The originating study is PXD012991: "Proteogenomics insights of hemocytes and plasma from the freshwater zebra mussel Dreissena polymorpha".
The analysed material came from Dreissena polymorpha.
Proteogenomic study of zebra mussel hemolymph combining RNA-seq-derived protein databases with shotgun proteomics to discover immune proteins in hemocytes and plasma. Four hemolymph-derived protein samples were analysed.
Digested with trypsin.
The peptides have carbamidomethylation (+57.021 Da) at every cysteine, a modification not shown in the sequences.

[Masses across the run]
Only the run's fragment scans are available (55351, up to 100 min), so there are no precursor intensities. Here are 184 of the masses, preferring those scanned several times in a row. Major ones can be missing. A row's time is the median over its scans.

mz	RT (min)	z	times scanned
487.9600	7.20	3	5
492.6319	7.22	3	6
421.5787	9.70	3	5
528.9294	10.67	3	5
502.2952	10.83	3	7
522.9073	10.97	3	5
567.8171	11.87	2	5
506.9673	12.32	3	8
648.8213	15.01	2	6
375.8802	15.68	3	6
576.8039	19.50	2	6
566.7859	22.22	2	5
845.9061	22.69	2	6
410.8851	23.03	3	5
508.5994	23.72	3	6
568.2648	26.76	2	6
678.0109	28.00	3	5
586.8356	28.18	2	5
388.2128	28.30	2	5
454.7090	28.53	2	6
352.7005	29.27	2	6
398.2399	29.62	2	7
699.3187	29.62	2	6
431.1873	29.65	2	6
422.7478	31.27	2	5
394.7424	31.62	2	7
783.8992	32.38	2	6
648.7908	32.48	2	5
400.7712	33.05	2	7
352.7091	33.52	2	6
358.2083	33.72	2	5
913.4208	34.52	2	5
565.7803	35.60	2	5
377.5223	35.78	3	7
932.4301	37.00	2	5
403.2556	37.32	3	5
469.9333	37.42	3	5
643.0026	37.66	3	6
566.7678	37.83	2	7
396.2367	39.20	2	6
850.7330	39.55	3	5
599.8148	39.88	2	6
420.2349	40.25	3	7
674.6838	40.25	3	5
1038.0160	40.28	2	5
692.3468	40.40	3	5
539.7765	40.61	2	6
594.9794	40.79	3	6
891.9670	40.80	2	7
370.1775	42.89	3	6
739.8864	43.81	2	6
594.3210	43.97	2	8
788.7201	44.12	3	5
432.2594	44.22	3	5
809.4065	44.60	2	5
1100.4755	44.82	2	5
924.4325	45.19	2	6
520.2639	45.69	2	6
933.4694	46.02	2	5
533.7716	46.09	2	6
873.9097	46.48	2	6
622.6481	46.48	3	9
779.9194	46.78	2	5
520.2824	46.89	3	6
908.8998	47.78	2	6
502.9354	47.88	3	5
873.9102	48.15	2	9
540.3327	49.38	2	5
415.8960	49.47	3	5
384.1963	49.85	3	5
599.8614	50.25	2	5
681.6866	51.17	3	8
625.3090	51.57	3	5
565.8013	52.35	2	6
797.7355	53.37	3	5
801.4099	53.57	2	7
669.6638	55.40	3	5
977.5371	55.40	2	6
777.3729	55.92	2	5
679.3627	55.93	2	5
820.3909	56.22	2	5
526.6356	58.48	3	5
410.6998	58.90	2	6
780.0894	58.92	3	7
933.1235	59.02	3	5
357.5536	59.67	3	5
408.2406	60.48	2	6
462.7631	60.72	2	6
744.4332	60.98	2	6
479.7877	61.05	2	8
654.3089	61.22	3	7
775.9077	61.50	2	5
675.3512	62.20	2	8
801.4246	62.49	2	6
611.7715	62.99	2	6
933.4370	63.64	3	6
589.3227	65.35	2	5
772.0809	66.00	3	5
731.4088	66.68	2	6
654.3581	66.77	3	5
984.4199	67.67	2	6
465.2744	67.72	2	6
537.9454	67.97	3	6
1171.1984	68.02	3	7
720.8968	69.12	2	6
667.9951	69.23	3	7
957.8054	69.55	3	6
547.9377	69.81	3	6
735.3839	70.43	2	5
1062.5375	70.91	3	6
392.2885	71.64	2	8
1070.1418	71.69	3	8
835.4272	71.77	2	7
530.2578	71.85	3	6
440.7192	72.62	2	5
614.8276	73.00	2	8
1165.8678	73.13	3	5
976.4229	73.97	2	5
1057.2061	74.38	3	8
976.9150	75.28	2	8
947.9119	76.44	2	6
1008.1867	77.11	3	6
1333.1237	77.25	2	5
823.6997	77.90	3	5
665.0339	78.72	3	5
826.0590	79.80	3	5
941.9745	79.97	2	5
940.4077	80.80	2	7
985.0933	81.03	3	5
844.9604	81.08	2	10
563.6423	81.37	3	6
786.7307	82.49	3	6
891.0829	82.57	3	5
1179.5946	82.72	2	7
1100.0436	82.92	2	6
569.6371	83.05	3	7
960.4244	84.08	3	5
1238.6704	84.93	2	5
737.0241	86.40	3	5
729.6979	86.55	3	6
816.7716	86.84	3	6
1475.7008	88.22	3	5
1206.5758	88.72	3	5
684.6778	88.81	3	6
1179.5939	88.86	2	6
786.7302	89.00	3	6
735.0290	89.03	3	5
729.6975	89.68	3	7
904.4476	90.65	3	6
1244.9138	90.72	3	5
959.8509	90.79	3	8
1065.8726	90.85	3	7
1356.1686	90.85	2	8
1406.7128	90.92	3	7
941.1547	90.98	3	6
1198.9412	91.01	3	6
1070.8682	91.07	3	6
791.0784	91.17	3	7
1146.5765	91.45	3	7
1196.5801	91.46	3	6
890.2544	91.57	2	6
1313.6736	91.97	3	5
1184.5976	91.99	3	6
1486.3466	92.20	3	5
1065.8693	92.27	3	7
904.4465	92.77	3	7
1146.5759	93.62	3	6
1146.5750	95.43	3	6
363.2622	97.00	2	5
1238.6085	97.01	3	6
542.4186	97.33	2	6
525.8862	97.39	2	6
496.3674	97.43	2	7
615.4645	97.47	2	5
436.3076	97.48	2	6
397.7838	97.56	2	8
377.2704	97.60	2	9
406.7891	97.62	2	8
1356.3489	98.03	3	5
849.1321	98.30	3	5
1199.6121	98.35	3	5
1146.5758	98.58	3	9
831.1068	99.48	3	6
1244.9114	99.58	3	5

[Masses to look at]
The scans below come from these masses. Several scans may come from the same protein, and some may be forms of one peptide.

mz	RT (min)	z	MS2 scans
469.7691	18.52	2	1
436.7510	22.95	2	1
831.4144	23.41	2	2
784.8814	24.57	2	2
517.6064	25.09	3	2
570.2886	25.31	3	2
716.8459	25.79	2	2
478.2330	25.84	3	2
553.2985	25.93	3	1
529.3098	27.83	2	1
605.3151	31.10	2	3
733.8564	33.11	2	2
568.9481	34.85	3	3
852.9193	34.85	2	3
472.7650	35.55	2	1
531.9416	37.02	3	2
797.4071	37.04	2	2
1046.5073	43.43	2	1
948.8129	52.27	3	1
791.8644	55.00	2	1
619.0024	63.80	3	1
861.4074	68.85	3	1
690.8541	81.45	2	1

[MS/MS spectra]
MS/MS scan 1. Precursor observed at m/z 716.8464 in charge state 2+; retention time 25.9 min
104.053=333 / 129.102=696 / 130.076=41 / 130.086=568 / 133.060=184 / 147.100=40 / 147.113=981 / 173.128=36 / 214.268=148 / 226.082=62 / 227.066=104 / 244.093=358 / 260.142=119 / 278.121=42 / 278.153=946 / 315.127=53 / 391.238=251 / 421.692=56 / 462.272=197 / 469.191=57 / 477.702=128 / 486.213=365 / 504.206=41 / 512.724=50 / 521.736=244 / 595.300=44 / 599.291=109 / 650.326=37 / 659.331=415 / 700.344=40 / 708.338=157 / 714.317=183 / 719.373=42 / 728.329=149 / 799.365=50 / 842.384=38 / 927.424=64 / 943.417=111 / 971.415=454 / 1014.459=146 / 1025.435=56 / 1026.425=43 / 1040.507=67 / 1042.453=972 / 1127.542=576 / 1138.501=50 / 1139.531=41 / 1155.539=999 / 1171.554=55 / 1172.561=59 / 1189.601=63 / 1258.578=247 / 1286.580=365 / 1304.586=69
Proposed peptides:
#1 DQAQRDQEALMK (99%)
Source protein: FERM domain-containing protein (DPMN_055454, A0A9D4CQT9)
Fragment annotation: 147.113 y1, 278.153 y2, 391.238 y3, 462.272 y4, 719.373 y6, 1189.601 y10, 595.300 y10^2, 659.331 y11^2, 244.093 b2, 315.127 b3, 599.291 b5, 714.317 b6, 842.384 b7, 421.692 b7^2, 971.415 b8, 486.213 b8^2, 1042.453 b9, 521.736 b9^2, 1155.539 b10, 1286.580 b11, 129.102 y1-18, 130.086 y1-17, 260.142 y2-18, 1172.561 y10-17, 650.326 y11-18^2, 226.082 b2-18, 227.066 b2-17, 477.702 b8-17^2, 1025.435 b9-17, 512.724 b9-18^2, 1138.501 b10-17, 943.417 a8, 1014.459 a9, 1127.542 a10, 1258.578 a11, 708.338 precursor-17^2, 104.053 imm M

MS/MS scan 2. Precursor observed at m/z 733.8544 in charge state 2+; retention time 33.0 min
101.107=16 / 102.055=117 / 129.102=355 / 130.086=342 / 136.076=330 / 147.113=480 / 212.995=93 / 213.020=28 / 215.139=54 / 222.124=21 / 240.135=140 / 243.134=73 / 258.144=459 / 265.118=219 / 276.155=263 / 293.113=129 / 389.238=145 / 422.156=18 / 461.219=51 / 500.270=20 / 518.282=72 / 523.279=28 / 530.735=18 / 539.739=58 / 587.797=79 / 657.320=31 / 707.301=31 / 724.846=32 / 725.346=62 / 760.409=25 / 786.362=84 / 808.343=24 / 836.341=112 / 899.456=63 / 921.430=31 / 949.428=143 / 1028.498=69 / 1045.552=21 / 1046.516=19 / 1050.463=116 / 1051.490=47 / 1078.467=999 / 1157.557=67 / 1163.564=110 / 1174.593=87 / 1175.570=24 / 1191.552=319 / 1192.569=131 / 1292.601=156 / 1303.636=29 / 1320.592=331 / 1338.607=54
Proposed peptides:
#1 YEEEREIEIEK (99%)
Source protein: FERM domain-containing protein (DPMN_055454, A0A9D4CQT9)
Fragment annotation: 147.113 y1, 276.155 y2, 389.238 y3, 518.282 y4, 760.409 y6, 1045.552 y8, 523.279 y8^2, 1174.593 y9, 587.797 y9^2, 1303.636 y10, 293.113 b2, 422.156 b3, 707.301 b5, 836.341 b6, 949.428 b7, 1078.467 b8, 539.739 b8^2, 1191.552 b9, 1320.592 b10, 129.102 y1-18, 130.086 y1-17, 258.144 y2-18, 500.270 y4-18, 530.735 b8-18^2, 265.118 a2, 808.343 a6, 921.430 a7, 1163.564 a9, 1292.601 a10, 724.846 precursor-18^2, 725.346 precursor-17^2, 215.139 int. EI-28, 243.134 int. EI, 101.107 imm K, 102.055 imm E, 136.076 imm Y

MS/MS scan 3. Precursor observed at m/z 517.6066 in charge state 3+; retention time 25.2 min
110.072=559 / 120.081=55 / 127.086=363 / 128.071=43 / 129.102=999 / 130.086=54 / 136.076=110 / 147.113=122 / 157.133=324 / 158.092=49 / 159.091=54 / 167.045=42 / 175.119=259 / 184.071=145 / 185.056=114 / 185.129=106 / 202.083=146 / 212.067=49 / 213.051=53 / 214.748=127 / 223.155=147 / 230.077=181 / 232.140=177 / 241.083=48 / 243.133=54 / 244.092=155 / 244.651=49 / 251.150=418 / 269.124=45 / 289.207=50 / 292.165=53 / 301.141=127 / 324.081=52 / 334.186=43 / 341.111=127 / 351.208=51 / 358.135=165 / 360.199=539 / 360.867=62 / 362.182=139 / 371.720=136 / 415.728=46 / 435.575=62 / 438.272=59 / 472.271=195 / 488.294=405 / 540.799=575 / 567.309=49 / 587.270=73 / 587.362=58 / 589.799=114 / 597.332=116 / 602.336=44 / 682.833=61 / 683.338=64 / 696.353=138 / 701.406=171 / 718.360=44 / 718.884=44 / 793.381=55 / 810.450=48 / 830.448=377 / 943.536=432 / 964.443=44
Proposed peptides:
#1 NDQLHLENVKQGR (99%)
Source protein: FERM domain-containing protein (DPMN_055454, A0A9D4CQT9)
Fragment annotation: 175.119 y1, 232.140 y2, 360.199 y3, 488.294 y4, 244.651 y4^2, 587.362 y5, 701.406 y6, 351.208 y6^2, 830.448 y7, 415.728 y7^2, 943.536 y8, 472.271 y8^2, 540.799 y9^2, 718.884 y12^2, 230.077 b2, 358.135 b3, 964.443 b8, 158.092 y1-17, 212.067 b2-18, 213.051 b2-17, 341.111 b3-17, 202.083 a2, 223.155 int. LH-28, 243.133 int. LE, 244.092 int. DQ, 251.150 int. LH, 110.072 imm H

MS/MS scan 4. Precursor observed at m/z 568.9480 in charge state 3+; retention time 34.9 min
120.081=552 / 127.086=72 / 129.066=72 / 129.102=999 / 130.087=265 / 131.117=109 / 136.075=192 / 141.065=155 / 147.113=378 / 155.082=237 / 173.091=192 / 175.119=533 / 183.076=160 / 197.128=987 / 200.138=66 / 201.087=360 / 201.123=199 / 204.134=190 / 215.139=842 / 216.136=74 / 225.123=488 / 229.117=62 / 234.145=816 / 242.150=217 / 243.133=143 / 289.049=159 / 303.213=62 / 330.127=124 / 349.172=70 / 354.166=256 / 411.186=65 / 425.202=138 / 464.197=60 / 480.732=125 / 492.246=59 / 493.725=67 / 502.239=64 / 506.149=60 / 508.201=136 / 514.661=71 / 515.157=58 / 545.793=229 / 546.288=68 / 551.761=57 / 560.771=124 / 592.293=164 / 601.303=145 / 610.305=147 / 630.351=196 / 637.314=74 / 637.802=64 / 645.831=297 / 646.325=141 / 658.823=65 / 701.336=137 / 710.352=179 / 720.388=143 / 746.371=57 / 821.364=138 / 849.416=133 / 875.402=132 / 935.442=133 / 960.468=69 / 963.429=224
Proposed peptides: not identified

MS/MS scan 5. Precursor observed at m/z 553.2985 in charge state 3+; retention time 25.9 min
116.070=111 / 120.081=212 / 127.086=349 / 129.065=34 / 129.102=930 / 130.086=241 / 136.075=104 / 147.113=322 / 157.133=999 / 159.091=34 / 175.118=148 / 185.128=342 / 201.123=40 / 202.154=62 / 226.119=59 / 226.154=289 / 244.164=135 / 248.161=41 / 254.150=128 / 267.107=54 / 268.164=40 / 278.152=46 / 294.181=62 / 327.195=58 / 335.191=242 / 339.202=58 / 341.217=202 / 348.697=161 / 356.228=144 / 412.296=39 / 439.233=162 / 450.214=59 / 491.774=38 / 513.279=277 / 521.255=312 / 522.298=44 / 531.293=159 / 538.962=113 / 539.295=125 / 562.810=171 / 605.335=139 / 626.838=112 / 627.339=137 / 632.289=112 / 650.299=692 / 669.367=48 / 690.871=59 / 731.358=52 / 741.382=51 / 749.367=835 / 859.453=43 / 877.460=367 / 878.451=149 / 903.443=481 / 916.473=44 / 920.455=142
Proposed peptides:
#1 RRK[Carbamyl]PDSIEVQQMK (35%)
#2 something unlisted (65%)
Source protein: FERM domain-containing protein (DPMN_055454, A0A9D4CQT9), if the peptide is right
Fragment annotation: 147.113 y1, 278.152 y2, 348.697 b5^2, 513.279 b8^2, 562.810 b9^2, 626.838 b10^2, 690.871 b11^2, 129.102 y1-18, 130.086 y1-17, 627.339 b10^2+i

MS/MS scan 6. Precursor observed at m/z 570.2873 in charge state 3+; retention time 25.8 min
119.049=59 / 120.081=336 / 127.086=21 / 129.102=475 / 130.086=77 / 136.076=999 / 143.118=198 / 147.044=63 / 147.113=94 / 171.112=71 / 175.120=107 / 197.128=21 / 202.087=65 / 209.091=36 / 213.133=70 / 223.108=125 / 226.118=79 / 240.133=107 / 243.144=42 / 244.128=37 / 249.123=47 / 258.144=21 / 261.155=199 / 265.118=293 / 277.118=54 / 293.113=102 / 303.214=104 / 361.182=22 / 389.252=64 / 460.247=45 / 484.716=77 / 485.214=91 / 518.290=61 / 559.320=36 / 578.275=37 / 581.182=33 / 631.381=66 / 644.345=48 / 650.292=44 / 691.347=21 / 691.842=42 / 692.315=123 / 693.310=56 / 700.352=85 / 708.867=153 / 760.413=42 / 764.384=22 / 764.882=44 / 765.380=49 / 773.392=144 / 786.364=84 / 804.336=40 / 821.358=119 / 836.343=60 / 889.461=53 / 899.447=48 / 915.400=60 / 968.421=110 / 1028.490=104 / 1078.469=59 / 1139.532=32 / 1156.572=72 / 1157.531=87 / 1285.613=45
Against scan 2, this peptide measures about 242.15 Da heavier. Recurring here: that scan's b2, b6, b8 and y1. Shifted by that mass, divided by the ion's charge: that scan's y2 to 518.290 (y4 here), y3 to 631.381 (y5 here), y4 to 760.413 (y6 here), y8^2 to 644.345 (y10^2 here), y9^2 to 708.867 (y11^2 here).
Proposed peptides:
#1 YEEEREIEIEKNK (99%)
Source protein: FERM domain-containing protein (DPMN_055454, A0A9D4CQT9)
Fragment annotation: 147.113 y1, 261.155 y2, 389.252 y3, 518.290 y4, 631.381 y5, 760.413 y6, 644.345 y10^2, 708.867 y11^2, 773.392 y12^2, 293.113 b2, 836.343 b6, 1078.469 b8, 129.102 y1-18, 130.086 y1-17, 243.144 y2-18, 244.128 y2-17, 700.352 y11-17^2, 764.384 y12-18^2, 764.882 y12-17^2, 265.118 a2, 240.133 int. EK-18, 258.144 int. EK, 136.076 imm Y, 765.380 y12-17^2+i

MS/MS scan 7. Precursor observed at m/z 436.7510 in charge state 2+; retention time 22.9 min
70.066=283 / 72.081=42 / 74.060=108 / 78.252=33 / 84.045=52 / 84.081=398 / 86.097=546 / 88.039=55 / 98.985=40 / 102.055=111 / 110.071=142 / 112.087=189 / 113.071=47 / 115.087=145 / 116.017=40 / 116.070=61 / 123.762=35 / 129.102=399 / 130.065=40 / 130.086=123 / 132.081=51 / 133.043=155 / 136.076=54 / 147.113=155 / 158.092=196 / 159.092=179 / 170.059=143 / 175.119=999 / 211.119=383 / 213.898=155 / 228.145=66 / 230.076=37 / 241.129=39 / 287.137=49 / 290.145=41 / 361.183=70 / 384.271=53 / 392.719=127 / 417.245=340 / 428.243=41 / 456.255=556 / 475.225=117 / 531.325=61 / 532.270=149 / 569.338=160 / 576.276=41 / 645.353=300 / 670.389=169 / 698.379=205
Proposed peptides:
#1 ARLDIER (99%)
Source protein: FERM domain-containing protein (DPMN_055454, A0A9D4CQT9)
Fragment annotation: 175.119 y1, 417.245 y3, 532.270 y4, 645.353 y5, 228.145 b2, 456.255 b4, 569.338 b5, 698.379 b6, 158.092 y1-17, 287.137 y2-17, 392.719 y6-17^2, 211.119 b2-17, 670.389 a6, 84.045 imm E-18, 86.097 imm L/I, 88.039 imm D, 102.055 imm E, 112.087 imm R-17

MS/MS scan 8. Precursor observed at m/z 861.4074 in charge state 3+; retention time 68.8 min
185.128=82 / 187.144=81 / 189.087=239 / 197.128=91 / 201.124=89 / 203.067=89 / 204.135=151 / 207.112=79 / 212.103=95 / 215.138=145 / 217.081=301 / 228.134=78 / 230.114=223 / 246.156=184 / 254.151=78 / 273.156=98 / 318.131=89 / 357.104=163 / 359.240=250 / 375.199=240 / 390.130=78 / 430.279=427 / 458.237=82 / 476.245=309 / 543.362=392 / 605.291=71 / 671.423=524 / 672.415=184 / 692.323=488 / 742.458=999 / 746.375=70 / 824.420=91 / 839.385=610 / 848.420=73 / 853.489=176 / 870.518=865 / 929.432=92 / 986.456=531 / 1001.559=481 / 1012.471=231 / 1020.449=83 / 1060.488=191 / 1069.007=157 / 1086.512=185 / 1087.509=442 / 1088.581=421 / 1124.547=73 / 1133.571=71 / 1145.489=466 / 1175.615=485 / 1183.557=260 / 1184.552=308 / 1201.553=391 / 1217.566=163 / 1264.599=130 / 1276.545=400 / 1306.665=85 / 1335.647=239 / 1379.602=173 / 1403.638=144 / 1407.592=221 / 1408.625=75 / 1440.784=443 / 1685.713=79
Proposed peptides:
#1 SETQLAERDDMMSSMQAQLALAR (99%)
Source protein: FERM domain-containing protein (DPMN_055454, A0A9D4CQT9)
Fragment annotation: 246.156 y2, 359.240 y3, 430.279 y4, 543.362 y5, 671.423 y6, 742.458 y7, 870.518 y8, 1001.559 y9, 1088.581 y10, 1175.615 y11, 1306.665 y12, 1012.471 y18^2, 1069.007 y19^2, 1183.557 y21^2, 217.081 b2, 318.131 b3, 458.237 b8^2, 1145.489 b10, 1276.545 b11, 1407.592 b12, 853.489 y8-17, 1060.488 y19-17^2, 1124.547 y20-17^2, 189.087 a2, 1379.602 a12, 185.128 int. LA, 212.103 int. TQ-18, 230.114 int. TQ

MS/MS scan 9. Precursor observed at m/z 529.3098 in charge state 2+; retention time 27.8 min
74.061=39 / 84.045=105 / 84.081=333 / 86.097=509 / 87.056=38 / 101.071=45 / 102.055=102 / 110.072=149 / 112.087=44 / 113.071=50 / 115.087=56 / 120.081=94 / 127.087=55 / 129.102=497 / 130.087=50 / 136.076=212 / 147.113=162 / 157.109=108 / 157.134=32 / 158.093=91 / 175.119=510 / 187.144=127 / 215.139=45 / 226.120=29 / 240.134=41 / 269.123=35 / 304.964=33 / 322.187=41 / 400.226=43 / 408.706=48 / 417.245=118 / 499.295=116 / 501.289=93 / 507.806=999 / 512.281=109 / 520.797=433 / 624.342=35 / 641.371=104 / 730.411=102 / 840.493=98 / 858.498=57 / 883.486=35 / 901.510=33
Proposed peptides:
#1 RK[Carbamyl]ALELER (80%)
#2 [Carbamyl]-RKALELER (10%)
These differ only in where the modification sits.
Source protein: FERM domain-containing protein (DPMN_055454, A0A9D4CQT9)
Fragment annotation, assuming the first: 175.119 y1, 417.245 y3, 730.411 y6, 901.510 y7, 641.371 b5, 157.109 y1-18, 158.093 y1-17, 624.342 b5-17, 520.797 precursor-17^2, 84.045 imm E-18, 86.097 imm L/I, 102.055 imm E, 112.087 imm R-17

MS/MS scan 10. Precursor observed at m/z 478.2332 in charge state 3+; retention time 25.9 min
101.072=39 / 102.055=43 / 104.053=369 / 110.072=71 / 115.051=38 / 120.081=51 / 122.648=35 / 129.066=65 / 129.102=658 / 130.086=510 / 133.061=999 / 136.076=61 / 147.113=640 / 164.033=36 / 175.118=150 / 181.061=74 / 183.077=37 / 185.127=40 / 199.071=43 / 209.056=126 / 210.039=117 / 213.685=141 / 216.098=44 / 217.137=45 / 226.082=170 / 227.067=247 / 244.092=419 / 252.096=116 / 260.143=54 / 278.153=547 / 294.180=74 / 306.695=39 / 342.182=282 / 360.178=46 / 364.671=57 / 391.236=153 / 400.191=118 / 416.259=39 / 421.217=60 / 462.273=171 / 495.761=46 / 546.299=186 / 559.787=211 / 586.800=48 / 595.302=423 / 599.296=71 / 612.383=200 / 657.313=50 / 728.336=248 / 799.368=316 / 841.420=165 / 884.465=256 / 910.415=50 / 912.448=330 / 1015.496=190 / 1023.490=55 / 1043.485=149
The same neutral mass as scan 1, at another charge and at about the same time. Recurring here: scan 1's b2, b5, y1, y2, y3, y4 and y10^2.
Proposed peptides:
#1 DQAQRDQEALMK (99%)
Source protein: FERM domain-containing protein (DPMN_055454, A0A9D4CQT9)
Fragment annotation: 147.113 y1, 278.153 y2, 391.236 y3, 462.273 y4, 495.761 y8^2, 559.787 y9^2, 595.302 y10^2, 244.092 b2, 599.296 b5, 129.102 y1-18, 130.086 y1-17, 260.143 y2-18, 226.082 b2-18, 227.067 b2-17, 216.098 a2, 185.127 int. AL, 400.191 int. QRD, 101.072 imm Q, 102.055 imm E, 104.053 imm M

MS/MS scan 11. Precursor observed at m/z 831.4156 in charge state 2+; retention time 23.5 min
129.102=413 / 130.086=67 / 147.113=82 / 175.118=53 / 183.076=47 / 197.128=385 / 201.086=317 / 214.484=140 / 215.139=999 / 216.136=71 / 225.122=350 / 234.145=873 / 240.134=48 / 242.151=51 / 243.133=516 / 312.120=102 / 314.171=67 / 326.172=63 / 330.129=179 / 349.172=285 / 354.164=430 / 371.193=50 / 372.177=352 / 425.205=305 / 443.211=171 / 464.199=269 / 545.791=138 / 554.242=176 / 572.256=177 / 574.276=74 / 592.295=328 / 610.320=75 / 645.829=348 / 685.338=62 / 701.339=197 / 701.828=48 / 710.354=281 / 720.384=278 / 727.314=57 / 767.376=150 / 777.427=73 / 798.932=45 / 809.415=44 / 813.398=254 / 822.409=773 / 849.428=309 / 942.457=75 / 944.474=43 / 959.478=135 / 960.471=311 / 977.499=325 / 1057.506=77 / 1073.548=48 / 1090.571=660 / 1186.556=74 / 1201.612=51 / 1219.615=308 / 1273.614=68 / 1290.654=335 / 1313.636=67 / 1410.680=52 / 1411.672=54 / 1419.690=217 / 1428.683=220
Proposed peptides:
#1 ELEAELQEKKDDSK (99%)
Source protein: FERM domain-containing protein (DPMN_055454, A0A9D4CQT9)
Fragment annotation: 147.113 y1, 234.145 y2, 349.172 y3, 464.199 y4, 592.295 y5, 720.384 y6, 849.428 y7, 977.499 y8, 1090.571 y9, 545.791 y9^2, 1219.615 y10, 610.320 y10^2, 1290.654 y11, 645.829 y11^2, 1419.690 y12, 710.354 y12^2, 243.133 b2, 372.177 b3, 443.211 b4, 572.256 b5, 685.338 b6, 813.398 b7, 1428.683 b12, 129.102 y1-18, 130.086 y1-17, 216.136 y2-18, 574.276 y5-18, 959.478 y8-18, 960.471 y8-17, 1073.548 y9-17, 1201.612 y10-18, 1273.614 y11-17, 701.339 y12-18^2, 225.122 b2-18, 354.164 b3-18, 425.205 b4-18, 554.242 b5-18, 1410.680 b12-18, 1411.672 b12-17, 215.139 a2, 822.409 precursor-18^2, 183.076 int. EA-18, 201.086 int. EA, 242.151 int. LQ, 312.120 int. EAE-18, 314.171 int. LEA, 330.129 int. EAE, 371.193 int. ELQ

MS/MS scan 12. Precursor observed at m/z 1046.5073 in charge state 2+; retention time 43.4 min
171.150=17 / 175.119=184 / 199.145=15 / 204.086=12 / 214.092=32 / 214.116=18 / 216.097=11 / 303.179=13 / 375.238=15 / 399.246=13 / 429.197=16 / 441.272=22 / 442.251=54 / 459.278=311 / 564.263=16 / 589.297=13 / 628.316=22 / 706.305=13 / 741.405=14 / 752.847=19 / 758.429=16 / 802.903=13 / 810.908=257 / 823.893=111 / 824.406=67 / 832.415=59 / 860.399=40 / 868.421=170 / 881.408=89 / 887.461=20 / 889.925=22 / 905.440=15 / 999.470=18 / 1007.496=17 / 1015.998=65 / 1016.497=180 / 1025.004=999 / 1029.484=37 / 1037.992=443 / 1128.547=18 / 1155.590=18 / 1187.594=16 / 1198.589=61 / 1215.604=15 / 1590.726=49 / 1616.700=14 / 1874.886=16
Proposed peptides:
#1 VVDDYNK[Carbamyl]AQEEIADQRR (90%)
Source protein: FERM domain-containing protein (DPMN_055454, A0A9D4CQT9)
Fragment annotation: 175.119 y1, 459.278 y3, 758.429 y6, 887.461 y7, 1016.497 y8, 1215.604 y10, 832.415 y13^2, 889.925 y14^2, 199.145 b2, 429.197 b4, 706.305 b6, 881.408 b15^2, 441.272 y3-18, 442.251 y3-17, 628.316 y5-17, 741.405 y6-17, 999.470 y8-17, 1198.589 y10-17, 823.893 y13-17^2, 1616.700 b14-17, 171.150 a2, 1037.992 precursor-17^2

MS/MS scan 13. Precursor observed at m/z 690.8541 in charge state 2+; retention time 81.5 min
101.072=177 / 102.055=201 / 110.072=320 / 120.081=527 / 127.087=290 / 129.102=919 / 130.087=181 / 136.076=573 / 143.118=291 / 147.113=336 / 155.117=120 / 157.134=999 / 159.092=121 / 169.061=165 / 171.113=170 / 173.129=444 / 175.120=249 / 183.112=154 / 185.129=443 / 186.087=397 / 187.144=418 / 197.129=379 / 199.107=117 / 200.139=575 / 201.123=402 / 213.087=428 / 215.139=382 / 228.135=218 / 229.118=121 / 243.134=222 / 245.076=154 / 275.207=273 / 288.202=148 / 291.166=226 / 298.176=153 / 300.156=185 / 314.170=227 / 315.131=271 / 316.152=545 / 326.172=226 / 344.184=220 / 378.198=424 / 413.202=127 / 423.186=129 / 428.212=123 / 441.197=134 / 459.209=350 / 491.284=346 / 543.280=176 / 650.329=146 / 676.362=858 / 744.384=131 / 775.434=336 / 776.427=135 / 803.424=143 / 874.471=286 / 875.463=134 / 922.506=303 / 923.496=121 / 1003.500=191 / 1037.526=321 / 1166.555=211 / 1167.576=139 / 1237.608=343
Proposed peptides:
#1 [Acetyl]-TSLDFVGQLSGSK (99%)
Source protein: SUI1 domain-containing protein (DPMN_185544, A0A9D4DL54)
Fragment annotation: 147.113 y1, 291.166 y3, 378.198 y4, 491.284 y5, 676.362 y7, 775.434 y8, 922.506 y9, 1037.526 y10, 344.184 b3, 459.209 b4, 129.102 y1-18, 130.087 y1-17, 213.087 b2-18, 326.172 b3-18, 441.197 b4-18, 316.152 int. SLD, 101.072 imm Q, 120.081 imm F

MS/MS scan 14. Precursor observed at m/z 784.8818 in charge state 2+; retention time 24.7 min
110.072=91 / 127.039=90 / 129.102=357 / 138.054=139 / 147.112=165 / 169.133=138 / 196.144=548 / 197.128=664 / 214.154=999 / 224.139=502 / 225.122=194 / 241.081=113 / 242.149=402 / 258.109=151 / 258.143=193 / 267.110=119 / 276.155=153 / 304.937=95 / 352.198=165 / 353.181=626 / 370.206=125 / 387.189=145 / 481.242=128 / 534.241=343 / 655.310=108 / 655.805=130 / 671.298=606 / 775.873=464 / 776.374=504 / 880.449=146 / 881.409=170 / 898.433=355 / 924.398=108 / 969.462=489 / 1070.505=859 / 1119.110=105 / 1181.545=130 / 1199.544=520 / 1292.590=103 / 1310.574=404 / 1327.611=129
Proposed peptides:
#1 QLQETANLHEEEK (99%)
Source protein: FERM domain-containing protein (DPMN_055454, A0A9D4CQT9)
Fragment annotation: 147.112 y1, 276.155 y2, 534.241 y4, 671.298 y5, 898.433 y7, 969.462 y8, 1070.505 y9, 1199.544 y10, 1327.611 y11, 242.149 b2, 370.206 b3, 129.102 y1-18, 258.143 y2-18, 387.189 y3-18, 881.409 y7-17, 1181.545 y10-18, 1310.574 y11-17, 655.310 y11-18^2, 655.805 y11-17^2, 224.139 b2-18, 225.122 b2-17, 352.198 b3-18, 353.181 b3-17, 481.242 b4-18, 880.449 b8-18, 214.154 a2, 775.873 precursor-18^2, 776.374 precursor-17^2, 258.109 int. QE, 267.110 int. HE, 110.072 imm H

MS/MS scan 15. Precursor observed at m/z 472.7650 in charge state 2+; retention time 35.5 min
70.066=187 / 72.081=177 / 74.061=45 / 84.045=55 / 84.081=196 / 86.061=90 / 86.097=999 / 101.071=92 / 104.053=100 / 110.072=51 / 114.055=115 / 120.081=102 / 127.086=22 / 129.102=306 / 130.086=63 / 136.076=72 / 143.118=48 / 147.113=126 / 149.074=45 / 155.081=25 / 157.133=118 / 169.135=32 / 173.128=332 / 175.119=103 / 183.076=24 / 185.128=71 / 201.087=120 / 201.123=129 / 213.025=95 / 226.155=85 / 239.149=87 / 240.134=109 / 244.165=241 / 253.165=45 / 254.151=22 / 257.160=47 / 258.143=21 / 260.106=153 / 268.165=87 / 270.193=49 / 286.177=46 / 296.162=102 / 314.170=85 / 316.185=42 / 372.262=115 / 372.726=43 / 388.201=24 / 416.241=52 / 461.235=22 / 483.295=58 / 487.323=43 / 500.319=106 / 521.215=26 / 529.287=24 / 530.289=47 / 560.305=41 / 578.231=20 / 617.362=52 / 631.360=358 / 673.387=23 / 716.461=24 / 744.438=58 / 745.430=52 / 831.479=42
Proposed peptides:
#1 [Acetyl]-ASLMQKPK (99%)
Source protein: Small nuclear ribonucleoprotein Sm D2 (DPMN_094734, A0A9D4L5L1)
Fragment annotation: 147.113 y1, 244.165 y2, 372.262 y3, 500.319 y4, 631.360 y5, 316.185 y5^2, 744.438 y6, 372.726 y6^2, 831.479 y7, 416.241 y7^2, 114.055 b1, 201.087 b2, 314.170 b3, 129.102 y1-18, 130.086 y1-17, 226.155 y2-18, 483.295 y4-17, 183.076 b2-18, 296.162 b3-18, 86.061 a1, 286.177 a3, 173.128 int. SL-28, 201.123 int. SL, 257.160 int. QK, 260.106 int. MQ, 388.201 int. MQK, 70.066 imm P, 84.045 imm Q-17, 84.081 imm K-17, 86.097 imm L/I, 101.071 imm Q, 104.053 imm M

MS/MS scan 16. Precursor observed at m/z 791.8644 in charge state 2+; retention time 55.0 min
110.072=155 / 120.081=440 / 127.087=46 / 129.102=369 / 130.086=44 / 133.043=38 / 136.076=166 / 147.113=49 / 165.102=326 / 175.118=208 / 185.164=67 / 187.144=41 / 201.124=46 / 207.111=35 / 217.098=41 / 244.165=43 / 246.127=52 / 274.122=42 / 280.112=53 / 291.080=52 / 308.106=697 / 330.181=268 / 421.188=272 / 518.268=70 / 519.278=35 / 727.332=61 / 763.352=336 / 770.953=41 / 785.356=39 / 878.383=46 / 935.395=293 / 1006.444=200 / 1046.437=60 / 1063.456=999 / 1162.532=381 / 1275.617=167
Proposed peptides:
#1 FCLVGAGDNMSAANR (90%)
Source protein: Uncharacterized protein (DPMN_011168, A0A9D4N017)
Fragment annotation: 175.118 y1, 518.268 y5, 763.352 y7, 878.383 y8, 935.395 y9, 1006.444 y10, 1063.456 y11, 1162.532 y12, 1275.617 y13, 308.106 b2, 421.188 b3, 1046.437 y11-17, 280.112 a2, 246.127 int. CL-28, 274.122 int. CL, 120.081 imm F, 133.043 imm C(cam)

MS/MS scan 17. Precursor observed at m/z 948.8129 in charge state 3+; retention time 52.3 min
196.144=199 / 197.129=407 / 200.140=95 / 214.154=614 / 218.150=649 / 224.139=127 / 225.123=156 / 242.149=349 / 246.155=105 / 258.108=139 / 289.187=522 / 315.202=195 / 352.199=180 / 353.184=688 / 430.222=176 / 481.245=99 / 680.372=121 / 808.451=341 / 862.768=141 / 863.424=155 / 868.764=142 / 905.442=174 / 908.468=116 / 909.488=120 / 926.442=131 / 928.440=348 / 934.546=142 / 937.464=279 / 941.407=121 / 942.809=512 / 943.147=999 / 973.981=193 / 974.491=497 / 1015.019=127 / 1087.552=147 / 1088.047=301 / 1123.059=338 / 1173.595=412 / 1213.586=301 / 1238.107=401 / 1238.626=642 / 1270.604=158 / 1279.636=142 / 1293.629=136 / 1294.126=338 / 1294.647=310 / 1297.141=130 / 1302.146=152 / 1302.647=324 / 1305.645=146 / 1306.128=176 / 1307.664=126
Proposed peptides:
#1 QLQETANLHEEEKMRLEAEYLAAK (90%)
Source protein: FERM domain-containing protein (DPMN_055454, A0A9D4CQT9)
Fragment annotation: 218.150 y2, 289.187 y3, 905.442 y15^2, 973.981 y16^2, 1087.552 y18^2, 1123.059 y19^2, 1173.595 y20^2, 1238.107 y21^2, 1302.146 y22^2, 242.149 b2, 1293.629 b11, 200.140 y2-18, 224.139 b2-18, 225.123 b2-17, 352.199 b3-18, 353.184 b3-17, 481.245 b4-18, 1213.586 b20-17^2, 1305.645 b22-17^2, 214.154 a2, 942.809 precursor-18^3, 943.147 precursor-17^3, 258.108 int. QE, 1088.047 y18^2+i, 1302.647 y22^2+i

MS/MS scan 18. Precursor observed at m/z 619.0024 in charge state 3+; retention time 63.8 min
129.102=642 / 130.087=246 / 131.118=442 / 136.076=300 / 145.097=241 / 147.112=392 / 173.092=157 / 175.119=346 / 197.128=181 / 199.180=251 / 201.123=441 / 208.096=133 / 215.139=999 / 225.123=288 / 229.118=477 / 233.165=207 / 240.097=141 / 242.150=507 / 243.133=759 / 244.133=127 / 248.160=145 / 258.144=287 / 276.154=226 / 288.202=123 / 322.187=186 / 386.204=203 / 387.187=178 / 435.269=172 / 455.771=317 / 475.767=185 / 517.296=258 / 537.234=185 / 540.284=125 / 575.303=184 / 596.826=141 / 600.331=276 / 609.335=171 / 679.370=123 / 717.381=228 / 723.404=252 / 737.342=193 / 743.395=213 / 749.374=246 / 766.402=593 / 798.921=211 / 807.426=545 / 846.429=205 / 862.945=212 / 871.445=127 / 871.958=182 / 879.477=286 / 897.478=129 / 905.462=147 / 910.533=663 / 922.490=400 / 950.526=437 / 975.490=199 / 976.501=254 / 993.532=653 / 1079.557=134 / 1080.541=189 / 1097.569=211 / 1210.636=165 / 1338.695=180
Proposed peptides:
#1 LQQQLRELEAELQEK (99%)
Source protein: FERM domain-containing protein (DPMN_055454, A0A9D4CQT9)
Fragment annotation: 147.112 y1, 276.154 y2, 517.296 y4, 717.381 y6, 846.429 y7, 679.370 y11^2, 743.395 y12^2, 807.426 y13^2, 871.445 y14^2, 242.150 b2, 1338.695 b11, 129.102 y1-18, 130.087 y1-17, 258.144 y2-18, 386.204 y3-18, 387.187 y3-17, 798.921 y13-17^2, 862.945 y14-17^2, 225.123 b2-17, 879.477 b7-17, 596.826 b10-17^2

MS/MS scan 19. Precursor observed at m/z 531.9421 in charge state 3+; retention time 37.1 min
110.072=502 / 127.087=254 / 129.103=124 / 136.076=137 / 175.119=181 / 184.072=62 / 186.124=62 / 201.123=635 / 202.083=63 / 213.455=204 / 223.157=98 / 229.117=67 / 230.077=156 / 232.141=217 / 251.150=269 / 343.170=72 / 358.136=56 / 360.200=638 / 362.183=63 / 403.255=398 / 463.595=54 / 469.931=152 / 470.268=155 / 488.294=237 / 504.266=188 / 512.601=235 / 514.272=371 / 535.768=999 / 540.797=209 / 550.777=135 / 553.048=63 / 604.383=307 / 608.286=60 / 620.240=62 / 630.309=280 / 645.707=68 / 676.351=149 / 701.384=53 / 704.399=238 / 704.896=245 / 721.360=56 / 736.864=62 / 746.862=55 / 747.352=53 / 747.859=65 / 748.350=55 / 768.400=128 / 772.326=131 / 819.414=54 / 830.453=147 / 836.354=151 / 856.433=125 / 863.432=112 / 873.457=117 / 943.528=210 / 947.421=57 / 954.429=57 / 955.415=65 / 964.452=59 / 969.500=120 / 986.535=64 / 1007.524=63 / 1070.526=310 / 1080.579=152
Relative to scan 3, this peptide measures about 43.01 Da heavier. Recurring here: that scan's b2, b3, b8, y1, y2 and y3. Moved by the same mass: that scan's y7 to 873.457, y8 to 986.535.
Proposed peptides:
#1 NDQLHLENVK[Carbamyl]QGR (80%)
#2 something unlisted (20%)
Source protein: FERM domain-containing protein (DPMN_055454, A0A9D4CQT9), if the peptide is right
Fragment annotation: 175.119 y1, 232.141 y2, 360.200 y3, 873.457 y7, 986.535 y8, 230.077 b2, 358.136 b3, 608.286 b5, 721.360 b6, 964.452 b8, 343.170 y3-17, 514.272 y4-17, 856.433 y7-17, 969.500 y8-17, 947.421 b8-17, 202.083 a2, 110.072 imm H

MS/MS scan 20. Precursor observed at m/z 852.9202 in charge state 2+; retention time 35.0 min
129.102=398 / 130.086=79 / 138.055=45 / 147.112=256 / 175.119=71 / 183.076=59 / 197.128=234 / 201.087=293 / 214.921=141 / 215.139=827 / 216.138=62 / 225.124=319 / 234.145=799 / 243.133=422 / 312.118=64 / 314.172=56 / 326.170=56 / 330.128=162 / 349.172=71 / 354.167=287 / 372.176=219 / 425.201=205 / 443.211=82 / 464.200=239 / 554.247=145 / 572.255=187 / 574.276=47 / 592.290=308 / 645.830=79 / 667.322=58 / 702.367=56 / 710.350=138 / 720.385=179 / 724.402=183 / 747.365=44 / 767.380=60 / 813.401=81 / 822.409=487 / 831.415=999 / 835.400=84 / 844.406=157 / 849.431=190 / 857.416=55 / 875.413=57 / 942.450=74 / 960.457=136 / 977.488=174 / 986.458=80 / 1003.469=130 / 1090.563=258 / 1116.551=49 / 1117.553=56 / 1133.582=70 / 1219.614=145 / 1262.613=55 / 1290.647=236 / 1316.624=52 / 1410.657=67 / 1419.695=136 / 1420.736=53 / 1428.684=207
Proposed peptides: unidentified

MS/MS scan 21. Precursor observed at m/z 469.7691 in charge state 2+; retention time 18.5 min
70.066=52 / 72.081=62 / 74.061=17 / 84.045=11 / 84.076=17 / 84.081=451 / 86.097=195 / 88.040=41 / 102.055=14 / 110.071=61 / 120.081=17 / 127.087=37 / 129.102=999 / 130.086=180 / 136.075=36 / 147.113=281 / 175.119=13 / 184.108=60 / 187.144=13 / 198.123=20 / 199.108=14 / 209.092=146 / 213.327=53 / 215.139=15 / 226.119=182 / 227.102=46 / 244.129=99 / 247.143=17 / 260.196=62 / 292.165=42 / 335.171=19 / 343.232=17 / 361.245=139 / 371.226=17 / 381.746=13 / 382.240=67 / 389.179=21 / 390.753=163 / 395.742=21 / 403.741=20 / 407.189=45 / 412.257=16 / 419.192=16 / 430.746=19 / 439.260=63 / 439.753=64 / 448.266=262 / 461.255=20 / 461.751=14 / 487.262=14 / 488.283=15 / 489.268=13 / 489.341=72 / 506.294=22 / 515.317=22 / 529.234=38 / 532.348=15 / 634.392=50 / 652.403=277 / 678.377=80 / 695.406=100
Proposed peptides:
#1 DKYK[Carbamyl]TLK (90%)
Source protein: FERM domain-containing protein (DPMN_055454, A0A9D4CQT9)
Fragment annotation: 147.113 y1, 260.196 y2, 361.245 y3, 532.348 y4, 695.406 y5, 412.257 y6^2, 244.129 b2, 407.189 b3, 129.102 y1-18, 130.086 y1-17, 343.232 y3-18, 515.317 y4-17, 678.377 y5-17, 403.741 y6-17^2, 226.119 b2-18, 227.102 b2-17, 389.179 b3-18, 88.040 a1, 461.255 precursor-17^2, 74.061 imm T, 84.081 imm K-17, 86.097 imm L/I, 136.075 imm Y

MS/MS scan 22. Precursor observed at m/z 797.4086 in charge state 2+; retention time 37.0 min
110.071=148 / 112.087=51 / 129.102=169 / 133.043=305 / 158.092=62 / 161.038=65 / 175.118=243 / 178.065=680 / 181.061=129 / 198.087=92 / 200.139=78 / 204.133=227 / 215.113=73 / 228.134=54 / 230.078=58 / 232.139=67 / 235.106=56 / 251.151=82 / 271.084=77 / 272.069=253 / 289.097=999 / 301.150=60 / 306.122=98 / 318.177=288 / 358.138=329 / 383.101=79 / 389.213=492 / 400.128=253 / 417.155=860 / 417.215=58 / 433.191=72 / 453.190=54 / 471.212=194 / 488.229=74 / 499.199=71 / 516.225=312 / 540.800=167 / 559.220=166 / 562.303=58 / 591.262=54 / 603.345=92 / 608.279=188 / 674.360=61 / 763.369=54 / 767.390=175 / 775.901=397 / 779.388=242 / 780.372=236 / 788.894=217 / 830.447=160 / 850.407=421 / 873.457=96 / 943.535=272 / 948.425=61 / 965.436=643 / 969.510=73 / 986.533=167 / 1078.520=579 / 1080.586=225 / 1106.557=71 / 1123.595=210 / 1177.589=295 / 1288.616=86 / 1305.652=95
Compared with scan 3, this peptide measures about 43.00 Da heavier. The peaks in common include scan 3's b2, b3, y1 and y2. Shifted by that mass, divided by the ion's charge: that scan's y7 to 873.457, y8 to 986.533, y9^2 to 562.303.
Proposed peptides:
#1 NDQLHLENVK[Carbamyl]QGR (80%)
#2 something unlisted (20%)
Source protein: FERM domain-containing protein (DPMN_055454, A0A9D4CQT9), if the peptide is right
Fragment annotation: 175.118 y1, 232.139 y2, 873.457 y7, 986.533 y8, 1123.595 y9, 562.303 y9^2, 230.078 b2, 358.138 b3, 608.279 b5, 850.407 b7, 158.092 y1-17, 215.113 y2-17, 969.510 y8-17, 1106.557 y9-17, 674.360 y11-17^2, 591.262 b5-17, 788.894 precursor-17^2, 110.071 imm H, 112.087 imm R-17

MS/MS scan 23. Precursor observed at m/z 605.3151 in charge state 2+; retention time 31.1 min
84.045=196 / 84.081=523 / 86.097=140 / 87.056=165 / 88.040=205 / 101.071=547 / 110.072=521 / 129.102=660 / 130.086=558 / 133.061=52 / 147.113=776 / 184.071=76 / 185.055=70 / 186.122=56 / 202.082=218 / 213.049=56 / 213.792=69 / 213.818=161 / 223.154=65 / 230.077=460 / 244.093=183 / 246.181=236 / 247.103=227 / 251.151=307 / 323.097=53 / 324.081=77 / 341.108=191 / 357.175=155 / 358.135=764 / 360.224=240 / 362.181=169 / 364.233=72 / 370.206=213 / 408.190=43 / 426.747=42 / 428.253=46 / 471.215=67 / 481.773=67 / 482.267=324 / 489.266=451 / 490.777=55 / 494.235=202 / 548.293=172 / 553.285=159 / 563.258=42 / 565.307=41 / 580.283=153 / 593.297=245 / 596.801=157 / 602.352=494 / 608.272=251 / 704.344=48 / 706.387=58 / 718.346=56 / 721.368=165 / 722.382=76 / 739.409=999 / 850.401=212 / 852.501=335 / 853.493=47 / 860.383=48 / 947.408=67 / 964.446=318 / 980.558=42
Relative to scan 3, the neutral mass is about 341.18 Da lighter. Recurring here: that scan's b2, b3 and b8. Moved by the same mass: scan 3's y4 to 147.113 (y1 here), y5 to 246.181 (y2 here), y6 to 360.224 (y3 here), y7 to 489.266 (y4 here), y8 to 602.352 (y5 here).
Proposed peptides:
#1 NDQLHLENVK (99%)
Source protein: FERM domain-containing protein (DPMN_055454, A0A9D4CQT9)
Fragment annotation: 147.113 y1, 246.181 y2, 360.224 y3, 489.266 y4, 602.352 y5, 739.409 y6, 370.206 y6^2, 852.501 y7, 426.747 y7^2, 980.558 y8, 490.777 y8^2, 548.293 y9^2, 230.077 b2, 358.135 b3, 471.215 b4, 608.272 b5, 721.368 b6, 850.401 b7, 964.446 b8, 129.102 y1-18, 130.086 y1-17, 722.382 y6-17, 481.773 y8-18^2, 482.267 y8-17^2, 213.049 b2-17, 341.108 b3-17, 704.344 b6-17, 947.408 b8-17, 87.056 a1, 202.082 a2, 580.283 a5, 596.801 precursor-17^2, 223.154 int. LH-28, 244.093 int. DQ, 251.151 int. LH, 357.175 int. DQL, 364.233 int. LHL, 494.235 int. DQLH, 84.045 imm E-18, 84.081 imm K-17, 86.097 imm L/I, 88.040 imm D, 101.071 imm Q, 110.072 imm H

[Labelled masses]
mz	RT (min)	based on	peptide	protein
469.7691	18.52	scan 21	DKYK[Carbamyl]TLK	FERM domain-containing protein (A0A9D4CQT9)
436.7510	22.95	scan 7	ARLDIER	FERM domain-containing protein (A0A9D4CQT9)
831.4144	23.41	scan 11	ELEAELQEKKDDSK	FERM domain-containing protein (A0A9D4CQT9)
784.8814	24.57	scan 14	QLQETANLHEEEK	FERM domain-containing protein (A0A9D4CQT9)
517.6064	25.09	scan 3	NDQLHLENVKQGR	FERM domain-containing protein (A0A9D4CQT9)
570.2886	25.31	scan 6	YEEEREIEIEKNK	FERM domain-containing protein (A0A9D4CQT9)
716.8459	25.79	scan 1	DQAQRDQEALMK	FERM domain-containing protein (A0A9D4CQT9)
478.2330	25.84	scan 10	DQAQRDQEALMK	FERM domain-containing protein (A0A9D4CQT9)
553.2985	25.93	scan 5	RRK[Carbamyl]PDSIEVQQMK (only a guess)	FERM domain-containing protein (A0A9D4CQT9), if the peptide is right
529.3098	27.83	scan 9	RK[Carbamyl]ALELER (site uncertain)	FERM domain-containing protein (A0A9D4CQT9)
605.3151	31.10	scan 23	NDQLHLENVK	FERM domain-containing protein (A0A9D4CQT9)
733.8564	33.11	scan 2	YEEEREIEIEK	FERM domain-containing protein (A0A9D4CQT9)
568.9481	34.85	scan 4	unassigned	-
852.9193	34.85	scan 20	unassigned	-
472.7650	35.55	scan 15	[Acetyl]-ASLMQKPK	Small nuclear ribonucleoprotein Sm D2 (A0A9D4L5L1)
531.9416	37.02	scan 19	NDQLHLENVK[Carbamyl]QGR (uncertain)	FERM domain-containing protein (A0A9D4CQT9), if the peptide is right
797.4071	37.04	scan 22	NDQLHLENVK[Carbamyl]QGR (uncertain)	FERM domain-containing protein (A0A9D4CQT9), if the peptide is right
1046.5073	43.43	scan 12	VVDDYNK[Carbamyl]AQEEIADQRR	FERM domain-containing protein (A0A9D4CQT9)
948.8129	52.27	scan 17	QLQETANLHEEEKMRLEAEYLAAK	FERM domain-containing protein (A0A9D4CQT9)
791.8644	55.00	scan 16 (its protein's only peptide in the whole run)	FCLVGAGDNMSAANR	Uncharacterized protein (A0A9D4N017) (rests on one peptide)
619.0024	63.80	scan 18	LQQQLRELEAELQEK	FERM domain-containing protein (A0A9D4CQT9)
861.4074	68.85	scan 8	SETQLAERDDMMSSMQAQLALAR	FERM domain-containing protein (A0A9D4CQT9)
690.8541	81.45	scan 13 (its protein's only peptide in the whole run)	[Acetyl]-TSLDFVGQLSGSK	SUI1 domain-containing protein (A0A9D4DL54) (rests on one peptide)

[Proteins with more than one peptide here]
- Scans 1, 2, 3, 6, 7, 8, 9, 10, 11, 12, 14, 17, 18, 21 and 23: 14 peptides of FERM domain-containing protein (DPMN_055454, A0A9D4CQT9). These scans cover residues 321-327, 371-418, 424-458, 493-505, 507-526 and 530-549 of its 566 residues. Scans 5, 19 and 22 may belong here too.